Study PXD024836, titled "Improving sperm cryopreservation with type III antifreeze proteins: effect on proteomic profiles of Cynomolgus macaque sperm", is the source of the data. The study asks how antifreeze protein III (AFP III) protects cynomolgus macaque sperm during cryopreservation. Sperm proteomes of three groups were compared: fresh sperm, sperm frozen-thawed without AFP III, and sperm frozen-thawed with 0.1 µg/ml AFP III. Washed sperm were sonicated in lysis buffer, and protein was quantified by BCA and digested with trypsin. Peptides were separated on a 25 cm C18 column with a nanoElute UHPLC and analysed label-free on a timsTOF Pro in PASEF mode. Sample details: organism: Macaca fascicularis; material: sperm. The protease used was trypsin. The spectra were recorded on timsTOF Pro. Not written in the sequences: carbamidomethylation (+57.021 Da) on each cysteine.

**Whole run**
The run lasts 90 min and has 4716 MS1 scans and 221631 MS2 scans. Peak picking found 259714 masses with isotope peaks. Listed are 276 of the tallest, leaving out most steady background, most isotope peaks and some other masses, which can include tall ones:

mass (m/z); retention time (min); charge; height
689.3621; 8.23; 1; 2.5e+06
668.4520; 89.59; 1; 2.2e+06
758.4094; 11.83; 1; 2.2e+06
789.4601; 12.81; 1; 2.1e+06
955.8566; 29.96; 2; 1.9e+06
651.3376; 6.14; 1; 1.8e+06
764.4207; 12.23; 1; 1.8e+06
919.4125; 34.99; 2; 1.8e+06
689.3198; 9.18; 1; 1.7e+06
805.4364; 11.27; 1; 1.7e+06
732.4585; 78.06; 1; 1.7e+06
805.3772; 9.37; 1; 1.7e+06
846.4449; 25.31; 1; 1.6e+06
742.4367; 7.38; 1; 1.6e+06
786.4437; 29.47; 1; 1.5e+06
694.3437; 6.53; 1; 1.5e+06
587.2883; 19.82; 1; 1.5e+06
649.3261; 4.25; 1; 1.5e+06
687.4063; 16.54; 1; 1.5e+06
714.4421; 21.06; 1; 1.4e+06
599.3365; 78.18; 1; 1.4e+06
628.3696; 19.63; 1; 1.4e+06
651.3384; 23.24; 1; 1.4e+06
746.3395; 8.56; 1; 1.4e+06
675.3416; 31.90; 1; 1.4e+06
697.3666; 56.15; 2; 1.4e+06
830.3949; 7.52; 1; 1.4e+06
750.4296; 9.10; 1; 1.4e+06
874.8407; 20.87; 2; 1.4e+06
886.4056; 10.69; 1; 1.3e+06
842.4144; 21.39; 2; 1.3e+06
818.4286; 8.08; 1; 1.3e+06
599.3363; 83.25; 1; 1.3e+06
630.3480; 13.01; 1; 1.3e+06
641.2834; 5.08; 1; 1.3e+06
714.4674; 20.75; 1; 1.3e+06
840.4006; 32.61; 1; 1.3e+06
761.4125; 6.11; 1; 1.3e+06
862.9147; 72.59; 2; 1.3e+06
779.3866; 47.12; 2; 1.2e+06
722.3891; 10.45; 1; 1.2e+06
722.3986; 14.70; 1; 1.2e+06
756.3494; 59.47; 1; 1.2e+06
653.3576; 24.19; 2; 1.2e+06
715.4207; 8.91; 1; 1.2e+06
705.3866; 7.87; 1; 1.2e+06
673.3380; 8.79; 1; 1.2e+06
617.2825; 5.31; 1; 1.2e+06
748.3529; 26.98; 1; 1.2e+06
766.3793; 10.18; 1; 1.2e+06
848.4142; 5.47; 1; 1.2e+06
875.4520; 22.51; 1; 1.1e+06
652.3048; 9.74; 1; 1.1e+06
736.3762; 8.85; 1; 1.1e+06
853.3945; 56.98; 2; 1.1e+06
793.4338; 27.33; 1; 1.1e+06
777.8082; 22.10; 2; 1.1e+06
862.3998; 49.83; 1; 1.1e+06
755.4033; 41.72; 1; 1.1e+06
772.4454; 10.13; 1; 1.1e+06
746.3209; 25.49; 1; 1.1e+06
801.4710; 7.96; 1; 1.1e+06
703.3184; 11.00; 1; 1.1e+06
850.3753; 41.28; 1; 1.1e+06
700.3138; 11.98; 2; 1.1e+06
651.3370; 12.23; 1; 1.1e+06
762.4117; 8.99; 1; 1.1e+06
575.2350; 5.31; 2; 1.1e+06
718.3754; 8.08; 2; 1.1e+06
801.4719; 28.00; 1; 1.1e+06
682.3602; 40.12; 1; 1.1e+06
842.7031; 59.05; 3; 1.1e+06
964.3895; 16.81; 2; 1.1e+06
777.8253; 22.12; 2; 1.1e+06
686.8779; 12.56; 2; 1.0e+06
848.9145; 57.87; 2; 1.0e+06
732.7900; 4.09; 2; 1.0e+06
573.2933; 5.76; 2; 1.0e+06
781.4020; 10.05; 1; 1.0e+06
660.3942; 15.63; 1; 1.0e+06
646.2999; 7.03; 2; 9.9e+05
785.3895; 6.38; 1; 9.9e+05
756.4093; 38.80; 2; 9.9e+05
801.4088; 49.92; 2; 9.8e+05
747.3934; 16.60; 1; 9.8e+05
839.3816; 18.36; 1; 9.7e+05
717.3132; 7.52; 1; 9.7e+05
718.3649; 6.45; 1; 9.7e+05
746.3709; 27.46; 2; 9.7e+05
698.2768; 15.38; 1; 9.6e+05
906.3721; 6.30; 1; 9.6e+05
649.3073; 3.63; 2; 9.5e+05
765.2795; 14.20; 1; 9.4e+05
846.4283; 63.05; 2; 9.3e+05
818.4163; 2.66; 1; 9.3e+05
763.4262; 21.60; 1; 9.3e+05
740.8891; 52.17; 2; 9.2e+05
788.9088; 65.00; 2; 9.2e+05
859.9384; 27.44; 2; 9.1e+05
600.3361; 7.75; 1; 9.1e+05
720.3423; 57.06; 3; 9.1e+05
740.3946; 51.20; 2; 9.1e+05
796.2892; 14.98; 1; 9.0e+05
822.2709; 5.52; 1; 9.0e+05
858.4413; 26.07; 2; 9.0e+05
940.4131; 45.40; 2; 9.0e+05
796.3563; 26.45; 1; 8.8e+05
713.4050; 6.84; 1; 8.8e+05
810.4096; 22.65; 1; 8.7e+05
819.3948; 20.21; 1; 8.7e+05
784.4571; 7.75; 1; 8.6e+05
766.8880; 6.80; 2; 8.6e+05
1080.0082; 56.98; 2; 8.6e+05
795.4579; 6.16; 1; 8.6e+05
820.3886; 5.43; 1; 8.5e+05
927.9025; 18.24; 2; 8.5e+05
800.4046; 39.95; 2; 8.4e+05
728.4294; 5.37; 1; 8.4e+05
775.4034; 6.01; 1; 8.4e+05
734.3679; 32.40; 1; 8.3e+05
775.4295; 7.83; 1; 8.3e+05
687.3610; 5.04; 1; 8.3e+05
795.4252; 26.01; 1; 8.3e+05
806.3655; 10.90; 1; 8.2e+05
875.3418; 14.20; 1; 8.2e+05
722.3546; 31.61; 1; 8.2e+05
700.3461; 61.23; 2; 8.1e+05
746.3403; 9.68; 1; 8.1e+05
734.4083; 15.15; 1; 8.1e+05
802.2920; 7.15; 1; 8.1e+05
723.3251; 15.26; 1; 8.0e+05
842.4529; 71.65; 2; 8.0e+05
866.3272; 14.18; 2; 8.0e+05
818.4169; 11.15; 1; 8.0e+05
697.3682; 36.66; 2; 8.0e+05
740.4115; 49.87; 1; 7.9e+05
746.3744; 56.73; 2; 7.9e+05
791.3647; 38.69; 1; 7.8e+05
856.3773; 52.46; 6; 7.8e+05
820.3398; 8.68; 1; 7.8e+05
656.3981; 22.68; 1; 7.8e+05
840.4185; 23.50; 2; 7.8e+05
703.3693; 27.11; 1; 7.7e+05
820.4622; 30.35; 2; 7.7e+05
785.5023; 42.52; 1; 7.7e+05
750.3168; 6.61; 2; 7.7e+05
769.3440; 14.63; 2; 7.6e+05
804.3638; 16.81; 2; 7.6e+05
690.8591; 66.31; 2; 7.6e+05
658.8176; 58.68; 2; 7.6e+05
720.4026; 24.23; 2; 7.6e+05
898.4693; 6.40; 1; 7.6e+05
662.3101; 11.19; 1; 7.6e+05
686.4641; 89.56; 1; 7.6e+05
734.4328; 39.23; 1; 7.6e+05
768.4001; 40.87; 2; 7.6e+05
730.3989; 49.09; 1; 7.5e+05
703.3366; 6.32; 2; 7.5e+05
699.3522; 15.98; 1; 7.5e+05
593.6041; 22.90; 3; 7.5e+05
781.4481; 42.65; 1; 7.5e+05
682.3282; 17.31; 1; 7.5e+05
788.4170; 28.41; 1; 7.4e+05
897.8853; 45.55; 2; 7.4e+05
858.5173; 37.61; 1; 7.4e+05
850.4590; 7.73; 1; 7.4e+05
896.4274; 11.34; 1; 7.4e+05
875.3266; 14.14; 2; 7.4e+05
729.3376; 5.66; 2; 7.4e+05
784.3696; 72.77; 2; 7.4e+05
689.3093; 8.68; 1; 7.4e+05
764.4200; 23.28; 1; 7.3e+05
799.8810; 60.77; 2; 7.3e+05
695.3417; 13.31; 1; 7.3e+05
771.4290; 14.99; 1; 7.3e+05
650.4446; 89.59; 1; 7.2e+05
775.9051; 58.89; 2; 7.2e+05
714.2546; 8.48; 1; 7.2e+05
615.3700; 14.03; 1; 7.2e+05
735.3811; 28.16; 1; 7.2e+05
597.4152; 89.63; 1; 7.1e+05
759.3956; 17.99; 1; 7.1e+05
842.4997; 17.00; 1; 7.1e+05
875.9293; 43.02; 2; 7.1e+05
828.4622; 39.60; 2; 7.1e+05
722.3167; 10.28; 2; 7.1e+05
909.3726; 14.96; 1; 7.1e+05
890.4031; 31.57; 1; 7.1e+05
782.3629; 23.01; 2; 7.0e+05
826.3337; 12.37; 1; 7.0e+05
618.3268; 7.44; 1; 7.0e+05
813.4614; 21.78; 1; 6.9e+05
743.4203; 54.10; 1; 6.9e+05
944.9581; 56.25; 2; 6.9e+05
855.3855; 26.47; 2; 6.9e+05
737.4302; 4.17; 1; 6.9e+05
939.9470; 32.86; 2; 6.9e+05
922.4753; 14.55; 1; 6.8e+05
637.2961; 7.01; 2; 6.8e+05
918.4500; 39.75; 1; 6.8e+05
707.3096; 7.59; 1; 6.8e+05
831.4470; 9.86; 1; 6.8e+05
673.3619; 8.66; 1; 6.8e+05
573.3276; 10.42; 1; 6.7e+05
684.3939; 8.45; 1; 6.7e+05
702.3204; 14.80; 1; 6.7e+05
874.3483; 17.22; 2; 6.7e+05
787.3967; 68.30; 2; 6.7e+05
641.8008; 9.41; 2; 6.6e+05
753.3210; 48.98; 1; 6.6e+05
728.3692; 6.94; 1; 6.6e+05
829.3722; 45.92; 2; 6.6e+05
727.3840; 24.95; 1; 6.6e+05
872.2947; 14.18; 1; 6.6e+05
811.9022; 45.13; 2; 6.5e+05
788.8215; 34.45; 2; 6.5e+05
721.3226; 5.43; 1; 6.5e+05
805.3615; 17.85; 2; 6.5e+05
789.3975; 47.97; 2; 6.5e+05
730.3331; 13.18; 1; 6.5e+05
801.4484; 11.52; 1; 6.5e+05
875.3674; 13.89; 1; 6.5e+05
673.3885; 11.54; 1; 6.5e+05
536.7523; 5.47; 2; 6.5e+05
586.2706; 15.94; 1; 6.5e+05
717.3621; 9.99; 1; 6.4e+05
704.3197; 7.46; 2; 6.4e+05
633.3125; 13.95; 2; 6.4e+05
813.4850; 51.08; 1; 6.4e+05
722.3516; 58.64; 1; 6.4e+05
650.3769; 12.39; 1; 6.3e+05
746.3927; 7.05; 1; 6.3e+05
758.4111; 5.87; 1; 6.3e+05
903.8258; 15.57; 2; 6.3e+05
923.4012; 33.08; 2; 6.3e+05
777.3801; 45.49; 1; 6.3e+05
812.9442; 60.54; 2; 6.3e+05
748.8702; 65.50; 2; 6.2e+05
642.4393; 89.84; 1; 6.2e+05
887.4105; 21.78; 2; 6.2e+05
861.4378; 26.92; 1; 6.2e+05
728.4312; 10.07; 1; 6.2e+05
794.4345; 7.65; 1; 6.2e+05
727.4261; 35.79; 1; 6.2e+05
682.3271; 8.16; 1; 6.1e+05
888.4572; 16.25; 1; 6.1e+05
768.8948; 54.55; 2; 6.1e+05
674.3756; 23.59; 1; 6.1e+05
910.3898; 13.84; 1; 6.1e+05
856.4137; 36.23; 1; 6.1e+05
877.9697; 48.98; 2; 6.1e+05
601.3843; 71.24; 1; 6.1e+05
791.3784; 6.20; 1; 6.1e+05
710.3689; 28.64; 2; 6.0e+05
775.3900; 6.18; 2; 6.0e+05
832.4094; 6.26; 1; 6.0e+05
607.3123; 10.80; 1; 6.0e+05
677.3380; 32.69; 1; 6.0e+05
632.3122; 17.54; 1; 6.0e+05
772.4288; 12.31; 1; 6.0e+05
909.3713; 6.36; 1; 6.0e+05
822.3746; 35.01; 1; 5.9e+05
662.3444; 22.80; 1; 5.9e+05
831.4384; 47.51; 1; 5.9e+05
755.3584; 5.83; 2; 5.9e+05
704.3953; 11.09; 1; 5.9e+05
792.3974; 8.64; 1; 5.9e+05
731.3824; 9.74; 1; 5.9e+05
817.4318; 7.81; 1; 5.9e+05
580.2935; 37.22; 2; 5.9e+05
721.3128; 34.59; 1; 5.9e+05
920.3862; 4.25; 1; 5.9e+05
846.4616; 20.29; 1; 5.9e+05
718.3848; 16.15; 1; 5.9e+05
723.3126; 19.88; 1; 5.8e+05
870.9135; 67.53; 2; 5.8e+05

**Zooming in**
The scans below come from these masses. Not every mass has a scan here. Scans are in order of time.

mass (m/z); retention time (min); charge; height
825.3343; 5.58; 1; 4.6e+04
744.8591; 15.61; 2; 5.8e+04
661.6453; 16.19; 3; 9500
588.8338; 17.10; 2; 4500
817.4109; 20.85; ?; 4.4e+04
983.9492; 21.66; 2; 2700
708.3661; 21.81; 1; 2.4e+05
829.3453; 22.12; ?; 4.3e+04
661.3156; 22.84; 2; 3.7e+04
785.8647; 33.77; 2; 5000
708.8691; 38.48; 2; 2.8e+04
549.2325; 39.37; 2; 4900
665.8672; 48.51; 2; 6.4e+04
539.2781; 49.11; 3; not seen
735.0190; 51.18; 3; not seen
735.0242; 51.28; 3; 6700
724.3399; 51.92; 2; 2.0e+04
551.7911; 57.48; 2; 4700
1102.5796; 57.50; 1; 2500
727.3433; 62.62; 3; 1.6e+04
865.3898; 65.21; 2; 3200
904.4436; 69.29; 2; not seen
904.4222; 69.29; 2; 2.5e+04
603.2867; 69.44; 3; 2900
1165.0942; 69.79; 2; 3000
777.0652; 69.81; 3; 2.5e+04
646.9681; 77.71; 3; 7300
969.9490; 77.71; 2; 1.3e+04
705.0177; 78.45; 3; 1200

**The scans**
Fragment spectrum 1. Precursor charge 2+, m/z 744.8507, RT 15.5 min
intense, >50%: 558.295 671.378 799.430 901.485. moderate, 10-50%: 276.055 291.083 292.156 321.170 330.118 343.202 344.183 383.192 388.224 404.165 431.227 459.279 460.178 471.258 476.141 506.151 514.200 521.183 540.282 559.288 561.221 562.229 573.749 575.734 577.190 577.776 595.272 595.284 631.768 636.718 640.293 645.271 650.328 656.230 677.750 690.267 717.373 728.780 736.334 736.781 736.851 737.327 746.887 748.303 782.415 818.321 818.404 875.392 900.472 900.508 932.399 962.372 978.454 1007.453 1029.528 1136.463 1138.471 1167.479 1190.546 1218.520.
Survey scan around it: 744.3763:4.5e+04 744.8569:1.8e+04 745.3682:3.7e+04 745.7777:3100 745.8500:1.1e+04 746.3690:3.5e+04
Peaks accounted for: {"343.202": "y_3 +APR", "471.258": "y_4 +Q", "558.295": "y_5 +S", "671.378": "y_6 +L", "799.430": "y_7 +Q", "900.472": "y_8 +T", "1029.528": "y_9 +E", "595.284": "y_10++ +C", "460.178": "b_4", "690.267": "b_6 +ET", "818.321": "b_7 +Q", "540.282": "y_5-H2O", "782.415": "y_7-NH3", "736.334": "parent-NH3++", "476.141": "internal-ADCE", "506.151": "internal-DCET"}
Possible identities:
1. LADCETQLSQAPR	99%

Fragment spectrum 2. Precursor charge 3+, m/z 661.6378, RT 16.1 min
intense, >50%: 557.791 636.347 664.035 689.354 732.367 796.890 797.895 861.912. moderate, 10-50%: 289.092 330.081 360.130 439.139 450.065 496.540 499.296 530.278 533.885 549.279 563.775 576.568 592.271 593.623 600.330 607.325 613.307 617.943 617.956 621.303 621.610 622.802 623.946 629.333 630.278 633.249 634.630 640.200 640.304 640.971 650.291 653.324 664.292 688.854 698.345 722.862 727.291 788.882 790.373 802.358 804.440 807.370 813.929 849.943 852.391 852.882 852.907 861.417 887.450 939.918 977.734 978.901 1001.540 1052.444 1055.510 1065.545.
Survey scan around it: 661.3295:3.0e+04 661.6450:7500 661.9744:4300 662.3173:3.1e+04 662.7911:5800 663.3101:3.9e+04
Peaks accounted for: {"499.296": "y_5", "636.347": "y_6 +H", "887.450": "y_8 +NH", "557.791": "y_10++ +NL", "607.325": "y_11++ +V", "688.854": "y_12++ +Y", "732.367": "y_13++ +S", "796.890": "y_14++ +E", "861.417": "y_15++ +E", "549.279": "y_10-NH3++", "852.907": "y_15-NH3++", "640.304": "parent-CH4SO+++", "689.354": "y_12++ iso1", "861.912": "y_15++ iso1"}
Possible identities:
1. NM[Oxidation]EESYVNLNHHGLGPR	99%

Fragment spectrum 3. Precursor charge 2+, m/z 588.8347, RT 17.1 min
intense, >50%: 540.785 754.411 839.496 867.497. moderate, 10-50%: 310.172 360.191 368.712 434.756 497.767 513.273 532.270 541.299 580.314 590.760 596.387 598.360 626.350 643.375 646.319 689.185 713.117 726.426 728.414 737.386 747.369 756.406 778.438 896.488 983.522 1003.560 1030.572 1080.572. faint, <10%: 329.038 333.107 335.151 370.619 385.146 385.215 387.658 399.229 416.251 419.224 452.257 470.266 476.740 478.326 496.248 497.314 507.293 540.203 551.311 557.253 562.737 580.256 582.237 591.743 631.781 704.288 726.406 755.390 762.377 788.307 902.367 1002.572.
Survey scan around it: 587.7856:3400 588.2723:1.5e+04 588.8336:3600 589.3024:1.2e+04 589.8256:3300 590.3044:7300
Peaks accounted for: {"310.172": "y_2 +YK", "551.311": "y_4 +QI", "778.438": "y_6 +NL", "399.229": "b_3 +RLE", "513.273": "b_4 +N", "626.350": "b_5 +L", "754.411": "b_6 +Q", "867.497": "b_7 +I", "1030.572": "b_8 +Y", "496.248": "b_4-NH3", "737.386": "b_6-NH3", "368.712": "b_6-H2O++", "598.360": "a_5", "839.496": "a_7", "580.314": "parent-NH3++"}
Possible identities:
1. RLENLQIYK	95%

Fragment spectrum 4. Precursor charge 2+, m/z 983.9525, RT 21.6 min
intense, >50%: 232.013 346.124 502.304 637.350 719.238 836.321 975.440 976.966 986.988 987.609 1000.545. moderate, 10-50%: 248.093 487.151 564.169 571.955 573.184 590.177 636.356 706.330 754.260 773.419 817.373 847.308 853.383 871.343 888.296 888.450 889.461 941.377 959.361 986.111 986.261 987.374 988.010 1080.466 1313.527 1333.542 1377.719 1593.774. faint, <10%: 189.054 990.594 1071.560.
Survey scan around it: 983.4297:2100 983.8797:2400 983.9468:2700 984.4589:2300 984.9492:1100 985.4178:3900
Peaks accounted for: {"636.356": "y_6", "773.419": "y_7 +H", "1000.545": "y_9 +LN", "754.260": "b_6", "1080.466": "b_9 +VNL", "487.151": "b_4-NH3", "836.321": "b_7-NH3", "975.440": "parent-NH3++", "346.124": "internal-EES"}
Possible identities:
1. NMEESYVNLNHHGLGPR	90%

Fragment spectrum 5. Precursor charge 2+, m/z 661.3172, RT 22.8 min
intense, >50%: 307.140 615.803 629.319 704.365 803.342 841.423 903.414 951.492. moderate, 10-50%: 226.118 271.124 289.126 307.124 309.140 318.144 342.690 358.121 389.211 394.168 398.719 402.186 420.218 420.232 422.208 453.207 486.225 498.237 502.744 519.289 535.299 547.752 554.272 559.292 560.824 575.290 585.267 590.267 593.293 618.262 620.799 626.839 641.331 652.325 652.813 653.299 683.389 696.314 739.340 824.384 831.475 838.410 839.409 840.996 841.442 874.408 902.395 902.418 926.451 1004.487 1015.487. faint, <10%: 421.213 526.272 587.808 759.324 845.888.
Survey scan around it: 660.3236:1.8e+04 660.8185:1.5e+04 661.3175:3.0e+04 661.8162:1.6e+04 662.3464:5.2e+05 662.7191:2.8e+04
Peaks accounted for: {"307.140": "y_2 +CK", "420.232": "y_3 +L", "519.289": "y_4 +V", "704.365": "y_6 +GQ", "841.442": "y_7 +H", "421.213": "y_7++", "1004.487": "y_8 +Y", "502.744": "y_8++", "559.292": "y_9++ +L", "587.808": "y_10++ +G", "318.144": "b_3 +M[Oxidation]GL", "618.262": "b_5 +YH", "803.342": "b_7 +GQ", "902.418": "b_8 +V", "1015.487": "b_9 +L", "824.384": "y_7-NH3", "739.340": "b_7-CH4SO", "838.410": "b_8-CH4SO", "951.492": "b_9-CH4SO", "590.267": "a_5", "874.408": "a_8", "629.319": "parent-CH4SO++", "652.325": "parent-H2O++", "652.813": "parent-NH3++", "422.208": "internal-HGQV"}
Possible identities:
1. M[Oxidation]GLYHGQVLCK	99%

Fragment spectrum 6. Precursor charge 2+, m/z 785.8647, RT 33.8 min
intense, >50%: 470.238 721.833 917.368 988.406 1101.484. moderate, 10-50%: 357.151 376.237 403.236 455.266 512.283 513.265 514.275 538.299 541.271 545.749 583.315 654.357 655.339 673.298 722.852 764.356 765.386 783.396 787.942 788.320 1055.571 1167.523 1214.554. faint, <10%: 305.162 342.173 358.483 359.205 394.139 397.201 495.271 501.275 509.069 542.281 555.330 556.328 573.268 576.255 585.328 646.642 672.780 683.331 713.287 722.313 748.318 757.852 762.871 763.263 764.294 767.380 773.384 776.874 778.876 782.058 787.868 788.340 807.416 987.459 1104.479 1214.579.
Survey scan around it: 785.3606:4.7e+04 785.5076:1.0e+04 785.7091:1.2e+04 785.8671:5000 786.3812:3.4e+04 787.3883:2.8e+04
Peaks accounted for: {"513.265": "y_5", "673.298": "y_6 +C", "788.320": "y_7 +N[Deamidated]", "917.368": "y_8 +E", "988.406": "y_9 +A", "1101.484": "y_10 +L", "1214.579": "y_11 +L", "721.833": "y_13++ +PM", "357.151": "b_4", "470.238": "b_5 +L", "583.315": "b_6 +L", "654.357": "b_7 +A", "783.396": "b_8 +E", "765.386": "b_8-H2O", "555.330": "a_6", "455.266": "internal-PMLL", "655.339": "internal-PMLLAE"}
Possible identities:
1. GAPMLLAEN[Deamidated]CSPGPR	40%

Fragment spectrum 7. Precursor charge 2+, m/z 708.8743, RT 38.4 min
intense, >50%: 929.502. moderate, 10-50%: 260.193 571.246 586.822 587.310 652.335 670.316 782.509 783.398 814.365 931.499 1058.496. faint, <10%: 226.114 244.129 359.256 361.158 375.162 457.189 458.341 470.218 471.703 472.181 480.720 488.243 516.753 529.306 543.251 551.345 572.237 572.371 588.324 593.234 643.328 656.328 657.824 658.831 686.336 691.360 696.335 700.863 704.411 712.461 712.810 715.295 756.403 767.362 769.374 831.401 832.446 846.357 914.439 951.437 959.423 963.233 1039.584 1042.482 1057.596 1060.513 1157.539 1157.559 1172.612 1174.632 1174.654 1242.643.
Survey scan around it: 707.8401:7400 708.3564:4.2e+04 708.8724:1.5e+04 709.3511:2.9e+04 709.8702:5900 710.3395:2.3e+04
Peaks accounted for: {"260.193": "y_2 +LK", "359.256": "y_3 +V", "572.371": "y_5 +NV", "832.446": "y_7 +EM", "929.502": "y_8 +P", "1057.596": "y_9 +K", "529.306": "y_9++", "1172.612": "y_10 +D", "586.822": "y_10++", "652.335": "y_11++ +M", "488.243": "b_4", "959.423": "b_8", "1058.496": "b_9 +V", "1157.559": "b_10 +V", "1039.584": "y_9-H2O", "643.328": "y_11-H2O++", "696.335": "b_6-H2O", "471.703": "b_8-NH3++", "470.218": "internal-DKPE", "472.181": "internal-PEMN", "571.246": "internal-PEMNV", "670.316": "internal-PEMNVV"}
Possible identities:
1. LMDKPEMNVVLK	99%

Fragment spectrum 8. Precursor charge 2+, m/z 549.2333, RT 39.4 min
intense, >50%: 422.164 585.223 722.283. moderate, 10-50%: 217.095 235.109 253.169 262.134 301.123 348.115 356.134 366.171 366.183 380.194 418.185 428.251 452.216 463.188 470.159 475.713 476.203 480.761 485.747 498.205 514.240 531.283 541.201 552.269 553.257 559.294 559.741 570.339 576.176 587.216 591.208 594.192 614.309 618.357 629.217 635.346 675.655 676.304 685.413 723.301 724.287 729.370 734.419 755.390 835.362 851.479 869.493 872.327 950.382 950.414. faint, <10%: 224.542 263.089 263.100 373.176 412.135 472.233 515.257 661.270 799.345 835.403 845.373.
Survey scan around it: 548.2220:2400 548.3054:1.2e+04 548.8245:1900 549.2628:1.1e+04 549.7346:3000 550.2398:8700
Peaks accounted for: {"262.134": "y_2 +DK", "422.164": "y_3 +C", "585.223": "y_4 +Y", "722.283": "y_5 +H", "835.362": "y_6 +L", "418.185": "y_6++", "950.414": "y_7 +D", "263.100": "b_2 +FD", "676.304": "b_5 +LHY", "235.109": "a_2", "366.171": "internal-DLH", "576.176": "internal-HYCD"}
Possible identities:
1. FDLHYCDK	98%

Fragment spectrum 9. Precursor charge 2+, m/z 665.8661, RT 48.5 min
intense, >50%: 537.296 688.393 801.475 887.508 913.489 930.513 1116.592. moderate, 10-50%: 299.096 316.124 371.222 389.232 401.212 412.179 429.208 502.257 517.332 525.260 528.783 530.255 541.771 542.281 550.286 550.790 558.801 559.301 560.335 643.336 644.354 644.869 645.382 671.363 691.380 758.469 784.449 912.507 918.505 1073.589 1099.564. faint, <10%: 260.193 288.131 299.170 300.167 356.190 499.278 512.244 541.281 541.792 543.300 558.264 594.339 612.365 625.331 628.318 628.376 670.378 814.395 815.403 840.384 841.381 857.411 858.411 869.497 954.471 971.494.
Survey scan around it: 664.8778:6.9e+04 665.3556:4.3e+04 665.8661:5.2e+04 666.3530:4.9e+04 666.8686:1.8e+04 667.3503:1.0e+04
Peaks accounted for: {"260.193": "y_2 +LK", "389.232": "y_3 +E", "560.335": "y_4 +K[Carbamyl]", "688.393": "y_5 +Q", "801.475": "y_6 +I", "930.513": "y_7 +E", "1116.592": "y_8 +W", "558.801": "y_8++", "401.212": "b_3 +TLW", "530.255": "b_4 +E", "643.336": "b_5 +I", "371.222": "y_3-H2O", "543.300": "y_4-NH3", "670.378": "y_5-H2O", "671.363": "y_5-NH3", "784.449": "y_6-NH3", "912.507": "y_7-H2O", "913.489": "y_7-NH3", "1099.564": "y_8-NH3", "550.286": "y_8-NH3++", "512.244": "b_4-H2O", "625.331": "b_5-H2O", "502.257": "a_4", "288.131": "internal-WE-CO", "300.167": "internal-LW", "316.124": "internal-WE", "429.208": "internal-LWE"}
Possible identities:
1. TLWEIQK[Carbamyl]ELK	90%

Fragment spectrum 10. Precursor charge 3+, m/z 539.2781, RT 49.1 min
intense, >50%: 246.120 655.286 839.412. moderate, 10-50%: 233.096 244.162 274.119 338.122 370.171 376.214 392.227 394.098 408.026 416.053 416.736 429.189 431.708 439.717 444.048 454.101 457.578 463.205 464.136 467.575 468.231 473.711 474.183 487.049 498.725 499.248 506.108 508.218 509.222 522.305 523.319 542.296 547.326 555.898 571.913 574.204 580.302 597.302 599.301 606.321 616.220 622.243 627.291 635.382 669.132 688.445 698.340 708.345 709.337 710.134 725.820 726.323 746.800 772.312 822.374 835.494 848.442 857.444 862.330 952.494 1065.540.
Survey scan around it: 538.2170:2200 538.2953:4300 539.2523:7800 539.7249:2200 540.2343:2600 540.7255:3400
Peaks accounted for: {"244.162": "y_2 +PK", "688.445": "y_6", "835.494": "y_7 +F", "274.119": "b_2 +SW", "542.296": "y_9-NH3++", "606.321": "y_10-NH3++", "246.120": "a_2"}
Possible identities:
1. SWNQQHFALLFPK	45%

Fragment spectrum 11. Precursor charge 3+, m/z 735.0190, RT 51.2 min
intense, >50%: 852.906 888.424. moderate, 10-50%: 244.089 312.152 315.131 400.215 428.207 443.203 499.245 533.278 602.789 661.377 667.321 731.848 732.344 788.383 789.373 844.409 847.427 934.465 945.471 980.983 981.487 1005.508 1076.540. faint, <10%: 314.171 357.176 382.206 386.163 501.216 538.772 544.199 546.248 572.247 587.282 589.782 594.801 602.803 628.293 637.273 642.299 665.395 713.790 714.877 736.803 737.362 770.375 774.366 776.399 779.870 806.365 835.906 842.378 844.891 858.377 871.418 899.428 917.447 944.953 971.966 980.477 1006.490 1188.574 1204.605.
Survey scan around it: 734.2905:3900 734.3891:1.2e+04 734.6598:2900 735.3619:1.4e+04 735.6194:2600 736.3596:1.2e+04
Peaks accounted for: {"533.278": "y_4", "661.377": "y_5 +K", "776.399": "y_6 +D", "847.427": "y_7 +A", "934.465": "y_8 +S", "1005.508": "y_9 +A", "1076.540": "y_10 +A", "538.772": "y_10++", "1204.605": "y_11 +Q", "602.803": "y_11++", "667.321": "y_12++ +E", "731.848": "y_13++ +E", "788.383": "y_14++ +L", "852.906": "y_15++ +E", "888.424": "y_16++ +A", "944.953": "y_17++ +L", "980.477": "y_18++ +A", "244.089": "b_3 +DGA", "315.131": "b_4 +A", "428.207": "b_5 +L", "499.245": "b_6 +A", "628.293": "b_7 +E", "835.906": "b_17++", "917.447": "y_8-NH3", "779.870": "y_14-NH3++", "844.409": "y_15-NH3++", "971.966": "y_18-NH3++", "400.215": "a_5", "314.171": "internal-LAE", "501.216": "internal-ELEE", "732.344": "y_13++ iso1", "980.983": "y_18++ iso1", "981.487": "y_18++ iso2"}
Possible identities:
1. DGAALAELEEQAASADKPNFR	99%

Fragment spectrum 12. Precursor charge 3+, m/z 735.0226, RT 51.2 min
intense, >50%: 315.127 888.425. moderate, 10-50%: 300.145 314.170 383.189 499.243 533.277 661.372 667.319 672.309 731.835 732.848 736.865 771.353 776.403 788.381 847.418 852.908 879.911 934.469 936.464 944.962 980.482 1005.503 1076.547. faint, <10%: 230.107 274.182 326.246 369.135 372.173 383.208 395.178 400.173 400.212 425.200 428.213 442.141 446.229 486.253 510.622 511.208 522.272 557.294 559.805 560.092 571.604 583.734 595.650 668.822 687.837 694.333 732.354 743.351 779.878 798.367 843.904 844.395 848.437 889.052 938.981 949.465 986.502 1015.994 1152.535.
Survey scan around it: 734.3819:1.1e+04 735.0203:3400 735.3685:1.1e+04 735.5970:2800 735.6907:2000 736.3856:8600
The same precursor as scan 11 and at about the same time. The peaks in common include scan 11's y_10, y_12++, y_13++, y_14++, y_15++, y_16++, y_17++ and y_18++.
Peaks accounted for: {"533.277": "y_4", "661.372": "y_5 +K", "776.403": "y_6 +D", "934.469": "y_8 +SA", "1005.503": "y_9 +A", "1076.547": "y_10 +A", "667.319": "y_12++ +EQ", "731.835": "y_13++ +E", "788.381": "y_14++ +L", "852.908": "y_15++ +E", "888.425": "y_16++ +A", "944.962": "y_17++ +L", "980.482": "y_18++ +A", "1015.994": "y_19++ +A", "315.127": "b_4", "428.213": "b_5 +L", "499.243": "b_6 +A", "779.878": "y_14-NH3++", "843.904": "y_15-H2O++", "844.395": "y_15-NH3++", "879.911": "y_16-NH3++", "936.464": "y_17-NH3++", "400.212": "a_5", "314.170": "internal-LAE", "372.173": "internal-ELE"}
Possible identities:
1. DGAALAELEEQAASADKPNFR	99%

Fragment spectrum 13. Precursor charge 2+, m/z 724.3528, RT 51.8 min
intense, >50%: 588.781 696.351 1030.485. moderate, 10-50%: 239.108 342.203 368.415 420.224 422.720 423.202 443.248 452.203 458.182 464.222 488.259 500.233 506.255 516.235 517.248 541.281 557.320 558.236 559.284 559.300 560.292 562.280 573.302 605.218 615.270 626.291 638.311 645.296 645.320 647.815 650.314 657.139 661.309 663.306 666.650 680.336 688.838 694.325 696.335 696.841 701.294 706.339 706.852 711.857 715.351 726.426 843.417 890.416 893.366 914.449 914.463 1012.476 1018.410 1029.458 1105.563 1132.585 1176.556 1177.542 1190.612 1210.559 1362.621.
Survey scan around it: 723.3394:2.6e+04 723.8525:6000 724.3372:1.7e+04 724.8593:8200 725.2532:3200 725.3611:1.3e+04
Peaks accounted for: {"488.259": "y_4", "559.300": "y_5 +A", "696.351": "y_6 +H", "843.417": "y_7 +F", "914.463": "y_8 +A", "1176.556": "y_10 +FD", "588.781": "y_10++", "645.320": "y_11++ +L", "688.838": "y_12++ +S", "1012.476": "y_9-NH3", "680.336": "y_12-NH3++", "516.235": "b_5-H2O", "500.233": "b_10-H2O++", "715.351": "parent-H2O++"}
Possible identities:
1. ASLFDAFHAGFHK	99%

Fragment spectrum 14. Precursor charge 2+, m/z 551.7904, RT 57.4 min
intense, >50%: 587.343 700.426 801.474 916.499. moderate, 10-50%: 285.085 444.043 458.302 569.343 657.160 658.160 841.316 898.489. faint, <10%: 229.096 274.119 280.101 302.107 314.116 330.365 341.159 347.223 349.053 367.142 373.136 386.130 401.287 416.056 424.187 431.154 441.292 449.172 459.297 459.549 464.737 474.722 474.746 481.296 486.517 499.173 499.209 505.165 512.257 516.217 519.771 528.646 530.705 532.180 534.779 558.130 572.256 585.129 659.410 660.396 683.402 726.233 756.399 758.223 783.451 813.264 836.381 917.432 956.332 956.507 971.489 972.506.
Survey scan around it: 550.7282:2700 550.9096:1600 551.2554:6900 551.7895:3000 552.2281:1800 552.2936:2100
Peaks accounted for: {"401.287": "y_3 +LIR", "458.302": "y_4 +G", "587.343": "y_5 +E", "700.426": "y_6 +I", "801.474": "y_7 +T", "916.499": "y_8 +D", "302.107": "b_2 +WD", "683.402": "y_6-NH3", "898.489": "y_8-H2O", "274.119": "a_2"}
Possible identities:
1. WDTIEGLIR	99%

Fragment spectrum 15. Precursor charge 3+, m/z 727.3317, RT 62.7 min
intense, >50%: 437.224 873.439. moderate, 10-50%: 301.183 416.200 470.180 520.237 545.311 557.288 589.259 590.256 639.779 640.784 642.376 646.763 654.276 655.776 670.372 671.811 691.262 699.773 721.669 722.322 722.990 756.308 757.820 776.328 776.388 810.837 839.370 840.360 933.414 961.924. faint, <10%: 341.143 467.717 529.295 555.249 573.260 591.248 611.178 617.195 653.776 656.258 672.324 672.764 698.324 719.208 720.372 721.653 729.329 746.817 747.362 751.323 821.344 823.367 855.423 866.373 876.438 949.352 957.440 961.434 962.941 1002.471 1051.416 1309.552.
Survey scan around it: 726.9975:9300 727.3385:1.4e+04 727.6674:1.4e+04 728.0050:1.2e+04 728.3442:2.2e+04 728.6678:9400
Peaks accounted for: {"873.439": "y_8", "437.224": "y_8++", "1002.471": "y_9 +E", "855.423": "y_8-H2O"}
Possible identities:
1. CLALEAEESSSEDGLQGEVR with an M+1 precursor	30%
2. NNDVWQNHEAVPGRAEDTK	5%

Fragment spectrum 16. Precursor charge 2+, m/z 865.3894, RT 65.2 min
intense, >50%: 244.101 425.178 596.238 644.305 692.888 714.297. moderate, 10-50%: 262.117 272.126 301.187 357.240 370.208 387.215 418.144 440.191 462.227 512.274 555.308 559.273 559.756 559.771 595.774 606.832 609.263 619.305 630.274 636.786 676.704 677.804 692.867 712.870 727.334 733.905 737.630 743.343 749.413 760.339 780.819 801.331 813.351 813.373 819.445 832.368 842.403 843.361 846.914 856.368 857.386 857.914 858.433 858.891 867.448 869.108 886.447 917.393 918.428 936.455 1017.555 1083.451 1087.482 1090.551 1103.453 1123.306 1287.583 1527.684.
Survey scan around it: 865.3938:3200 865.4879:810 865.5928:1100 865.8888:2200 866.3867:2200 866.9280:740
Peaks accounted for: {"262.117": "y_2 +GW", "425.178": "y_3 +Y", "714.297": "y_6 +TST", "813.373": "y_7 +V", "387.215": "b_4", "644.305": "b_6 +PC", "1287.583": "b_12-H2O"}
Possible identities:
1. LVSSPCCIVTSTYGW	85%

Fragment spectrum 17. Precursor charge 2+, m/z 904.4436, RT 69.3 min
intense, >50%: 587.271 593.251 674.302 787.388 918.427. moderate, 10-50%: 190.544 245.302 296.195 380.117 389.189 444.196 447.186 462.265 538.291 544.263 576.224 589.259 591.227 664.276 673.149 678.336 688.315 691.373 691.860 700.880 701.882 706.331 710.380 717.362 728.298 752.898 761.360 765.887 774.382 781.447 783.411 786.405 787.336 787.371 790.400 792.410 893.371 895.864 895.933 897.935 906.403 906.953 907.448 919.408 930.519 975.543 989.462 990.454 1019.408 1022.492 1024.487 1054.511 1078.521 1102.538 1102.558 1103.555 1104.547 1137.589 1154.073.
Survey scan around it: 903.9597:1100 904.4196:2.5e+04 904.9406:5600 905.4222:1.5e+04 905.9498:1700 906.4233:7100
Peaks accounted for: {"587.271": "y_5", "674.302": "y_6 +S", "787.388": "y_7 +L", "918.427": "y_8 +M", "989.462": "y_9 +A", "1102.558": "y_10 +L", "593.251": "b_5", "706.331": "b_6 +I", "576.224": "b_5-NH3", "688.315": "b_6-H2O", "678.336": "a_6", "895.933": "parent-NH3++"}
Possible identities:
1. VYTNDILAMLSPEGER	90%

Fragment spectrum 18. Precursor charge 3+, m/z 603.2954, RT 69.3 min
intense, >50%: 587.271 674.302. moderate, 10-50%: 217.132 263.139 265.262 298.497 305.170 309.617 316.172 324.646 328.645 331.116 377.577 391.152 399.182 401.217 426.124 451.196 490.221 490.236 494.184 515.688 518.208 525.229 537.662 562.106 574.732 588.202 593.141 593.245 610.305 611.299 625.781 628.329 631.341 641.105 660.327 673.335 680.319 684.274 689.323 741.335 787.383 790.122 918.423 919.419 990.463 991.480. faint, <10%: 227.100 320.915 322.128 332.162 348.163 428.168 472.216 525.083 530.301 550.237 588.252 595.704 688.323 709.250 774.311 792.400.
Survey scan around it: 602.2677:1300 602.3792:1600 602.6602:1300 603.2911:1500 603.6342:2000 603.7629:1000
Same neutral mass as scan 17, at another charge and at about the same time. Shared peaks include that scan's b_5, y_5, y_6, y_7 and y_8.
Peaks accounted for: {"490.221": "y_4", "587.271": "y_5 +P", "674.302": "y_6 +S", "787.383": "y_7 +L", "918.423": "y_8 +M", "263.139": "b_2 +VY", "593.245": "b_5 +TND", "472.216": "y_4-H2O", "328.645": "y_6-H2O++", "451.196": "y_8-NH3++", "688.323": "b_6-H2O", "332.162": "internal-MLS", "494.184": "internal-YTND", "919.419": "y_8 iso1"}
Possible identities:
1. VYTNDILAMLSPEGER	90%

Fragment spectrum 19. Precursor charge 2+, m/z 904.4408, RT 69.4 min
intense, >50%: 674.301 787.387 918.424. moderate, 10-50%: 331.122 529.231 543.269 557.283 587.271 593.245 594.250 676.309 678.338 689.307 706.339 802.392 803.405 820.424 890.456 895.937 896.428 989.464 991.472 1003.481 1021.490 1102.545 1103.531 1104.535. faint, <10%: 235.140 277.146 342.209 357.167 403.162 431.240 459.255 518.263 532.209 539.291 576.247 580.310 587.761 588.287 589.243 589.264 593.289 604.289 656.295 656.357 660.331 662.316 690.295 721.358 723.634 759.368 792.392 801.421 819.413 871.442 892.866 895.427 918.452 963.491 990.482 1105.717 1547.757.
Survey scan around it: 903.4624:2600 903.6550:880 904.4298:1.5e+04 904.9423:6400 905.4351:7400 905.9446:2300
Same neutral mass as scan 18, at another charge and at about the same time. Shared peaks include that scan's b_5, y_5, y_6, y_7 and y_8.
Peaks accounted for: {"587.271": "y_5", "674.301": "y_6 +S", "787.387": "y_7 +L", "918.424": "y_8 +M", "989.464": "y_9 +A", "1102.545": "y_10 +L", "593.245": "b_5", "706.339": "b_6 +I", "819.413": "b_7 +L", "890.456": "b_8 +A", "1021.490": "b_9 +M", "656.295": "y_6-H2O", "543.269": "y_10-NH3++", "689.307": "b_6-NH3", "802.392": "b_7-NH3", "1003.481": "b_9-H2O", "235.140": "a_2", "678.338": "a_6", "895.427": "parent-H2O++", "331.122": "internal-TND"}
Possible identities:
1. VYTNDILAMLSPEGER	90%

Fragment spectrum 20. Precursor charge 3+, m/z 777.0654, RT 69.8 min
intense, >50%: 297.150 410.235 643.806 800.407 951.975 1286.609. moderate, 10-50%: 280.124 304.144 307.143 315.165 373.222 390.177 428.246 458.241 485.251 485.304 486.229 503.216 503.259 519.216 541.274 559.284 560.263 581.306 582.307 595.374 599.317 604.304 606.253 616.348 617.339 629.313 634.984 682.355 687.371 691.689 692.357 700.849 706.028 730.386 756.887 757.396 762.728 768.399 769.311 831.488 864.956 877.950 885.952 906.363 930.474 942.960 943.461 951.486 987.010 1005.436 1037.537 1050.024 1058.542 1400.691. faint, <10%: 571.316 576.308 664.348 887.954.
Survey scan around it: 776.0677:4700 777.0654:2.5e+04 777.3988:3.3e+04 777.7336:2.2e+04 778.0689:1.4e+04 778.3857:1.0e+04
Peaks accounted for: {"307.143": "y_2 +CK", "519.216": "y_4 +PD", "606.253": "y_5 +S", "769.311": "y_6 +Y", "906.363": "y_7 +H", "1005.436": "y_8 +V", "503.216": "y_8++", "1286.609": "y_11 +PAI", "643.806": "y_11++", "756.887": "y_13++ +II", "800.407": "y_14++ +S", "885.952": "y_15++ +K[Carbamyl]", "951.486": "y_16++ +M", "1058.542": "y_18++ +TI", "706.028": "y_18+++", "315.165": "b_3 +NVT", "428.246": "b_4 +I", "559.284": "b_5 +M", "730.386": "b_6 +K[Carbamyl]", "942.960": "y_16-NH3++", "1050.024": "y_18-NH3++", "297.150": "b_3-H2O", "410.235": "b_4-H2O", "541.274": "b_5-H2O", "390.177": "internal-MK[Carbamyl]S", "485.304": "internal-K[Carbamyl]SII", "503.259": "internal-IMK[Carbamyl]S", "757.396": "y_13++ iso1", "943.461": "y_16-NH3++ iso1"}
Possible identities:
1. NVTIMK[Carbamyl]SIIPAIVHYSPDCK	90%

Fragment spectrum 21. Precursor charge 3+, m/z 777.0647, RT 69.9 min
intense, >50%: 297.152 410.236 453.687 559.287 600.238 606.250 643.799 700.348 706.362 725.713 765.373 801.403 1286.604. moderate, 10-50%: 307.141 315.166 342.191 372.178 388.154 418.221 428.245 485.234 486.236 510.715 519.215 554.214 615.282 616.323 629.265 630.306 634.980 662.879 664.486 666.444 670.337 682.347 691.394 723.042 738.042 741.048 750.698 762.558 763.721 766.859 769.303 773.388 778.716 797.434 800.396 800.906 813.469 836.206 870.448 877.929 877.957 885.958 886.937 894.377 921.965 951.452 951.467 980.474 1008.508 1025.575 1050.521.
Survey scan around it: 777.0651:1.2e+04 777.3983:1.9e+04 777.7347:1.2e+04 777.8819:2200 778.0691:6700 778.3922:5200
The same precursor as scan 20 and at about the same time. The peaks in common include scan 20's y_2, y_4, y_5, y_6, y_11, y_11++, y_15++ and y_16++.
Peaks accounted for: {"307.141": "y_2 +CK", "519.215": "y_4 +PD", "606.250": "y_5 +S", "769.303": "y_6 +Y", "453.687": "y_7++ +H", "1286.604": "y_11", "643.799": "y_11++", "700.348": "y_12++ +I", "885.958": "y_15++ +K[Carbamyl]SI", "951.467": "y_16++ +M", "315.166": "b_3 +NVT", "428.245": "b_4 +I", "559.287": "b_5 +M", "662.879": "b_12++", "297.152": "b_3-H2O", "410.236": "b_4-H2O", "800.396": "b_7-NH3", "1025.575": "b_9-H2O", "388.154": "internal-HYS"}
Possible identities:
1. NVTIMK[Carbamyl]SIIPAIVHYSPDCK	90%

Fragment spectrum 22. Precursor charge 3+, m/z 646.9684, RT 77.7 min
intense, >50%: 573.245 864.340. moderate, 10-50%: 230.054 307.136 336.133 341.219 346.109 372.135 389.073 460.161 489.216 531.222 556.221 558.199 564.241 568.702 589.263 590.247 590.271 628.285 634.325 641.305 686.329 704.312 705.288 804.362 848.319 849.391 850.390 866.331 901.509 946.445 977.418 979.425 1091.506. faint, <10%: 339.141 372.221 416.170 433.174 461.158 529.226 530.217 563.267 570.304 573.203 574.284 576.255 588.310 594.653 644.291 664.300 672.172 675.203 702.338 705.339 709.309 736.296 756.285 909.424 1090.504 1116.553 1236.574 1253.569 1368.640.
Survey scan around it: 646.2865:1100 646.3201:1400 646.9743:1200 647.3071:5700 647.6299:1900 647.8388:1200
Peaks accounted for: {"307.136": "y_2 +CK", "590.271": "y_4 +PW", "704.312": "y_5 +N", "864.340": "y_6 +C", "977.418": "y_7 +L", "489.216": "y_7++", "1090.504": "y_8 +L", "1253.569": "y_9 +Y", "460.161": "b_4", "573.245": "b_5 +I", "686.329": "b_6 +L", "849.391": "b_7 +Y", "556.221": "b_5-NH3", "1091.506": "y_8 iso1"}
Possible identities:
1. SEENILYLLCNPWCK	99%

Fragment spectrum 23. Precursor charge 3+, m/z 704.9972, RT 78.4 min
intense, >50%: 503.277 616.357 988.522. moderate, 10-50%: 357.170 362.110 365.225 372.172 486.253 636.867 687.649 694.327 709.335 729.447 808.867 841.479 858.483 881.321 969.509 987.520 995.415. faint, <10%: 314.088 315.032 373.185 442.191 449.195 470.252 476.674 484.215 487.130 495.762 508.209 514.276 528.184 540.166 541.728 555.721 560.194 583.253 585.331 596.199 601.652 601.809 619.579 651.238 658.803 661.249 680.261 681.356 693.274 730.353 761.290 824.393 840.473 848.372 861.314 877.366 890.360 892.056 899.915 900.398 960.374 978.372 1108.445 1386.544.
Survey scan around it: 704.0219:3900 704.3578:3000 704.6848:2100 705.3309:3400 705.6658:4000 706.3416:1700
Peaks accounted for: {"503.277": "y_4", "616.357": "y_5 +I", "729.447": "y_6 +I", "365.225": "y_6++", "858.483": "y_7 +E", "987.520": "y_8 +E", "899.915": "y_15++", "995.415": "b_9", "486.253": "y_4-NH3", "840.473": "y_7-H2O", "969.509": "y_8-H2O", "694.327": "y_12-NH3++", "1108.445": "b_10-H2O", "357.170": "internal-IEN", "362.110": "internal-NSC", "372.172": "internal-EEI", "470.252": "internal-IIEN"}
Possible identities:
1. INSCFSANTMEEIIENLK	90%

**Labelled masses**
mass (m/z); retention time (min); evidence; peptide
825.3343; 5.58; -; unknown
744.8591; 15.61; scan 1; LADCETQLSQAPR
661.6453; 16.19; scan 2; NM[Oxidation]EESYVNLNHHGLGPR
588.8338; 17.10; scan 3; RLENLQIYK
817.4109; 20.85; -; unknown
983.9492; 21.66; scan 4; NMEESYVNLNHHGLGPR
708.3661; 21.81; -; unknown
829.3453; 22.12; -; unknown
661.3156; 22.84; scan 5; M[Oxidation]GLYHGQVLCK
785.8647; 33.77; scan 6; GAPMLLAEN[Deamidated]CSPGPR (only a guess)
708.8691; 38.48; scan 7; LMDKPEMNVVLK
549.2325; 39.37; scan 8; FDLHYCDK
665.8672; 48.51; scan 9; TLWEIQK[Carbamyl]ELK
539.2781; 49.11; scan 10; SWNQQHFALLFPK (only a guess)
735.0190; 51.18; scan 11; DGAALAELEEQAASADKPNFR
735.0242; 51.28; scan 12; DGAALAELEEQAASADKPNFR
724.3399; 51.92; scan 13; ASLFDAFHAGFHK
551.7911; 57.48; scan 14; WDTIEGLIR
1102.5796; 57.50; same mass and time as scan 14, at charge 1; WDTIEGLIR
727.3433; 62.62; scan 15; CLALEAEESSSEDGLQGEVR with an M+1 precursor (only a guess)
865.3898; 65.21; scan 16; LVSSPCCIVTSTYGW
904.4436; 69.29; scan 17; VYTNDILAMLSPEGER
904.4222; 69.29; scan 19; VYTNDILAMLSPEGER
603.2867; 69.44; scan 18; VYTNDILAMLSPEGER
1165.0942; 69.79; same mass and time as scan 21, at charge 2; NVTIMK[Carbamyl]SIIPAIVHYSPDCK
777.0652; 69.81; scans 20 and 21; NVTIMK[Carbamyl]SIIPAIVHYSPDCK
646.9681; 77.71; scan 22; SEENILYLLCNPWCK
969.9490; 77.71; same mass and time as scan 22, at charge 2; SEENILYLLCNPWCK
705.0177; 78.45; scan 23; INSCFSANTMEEIIENLK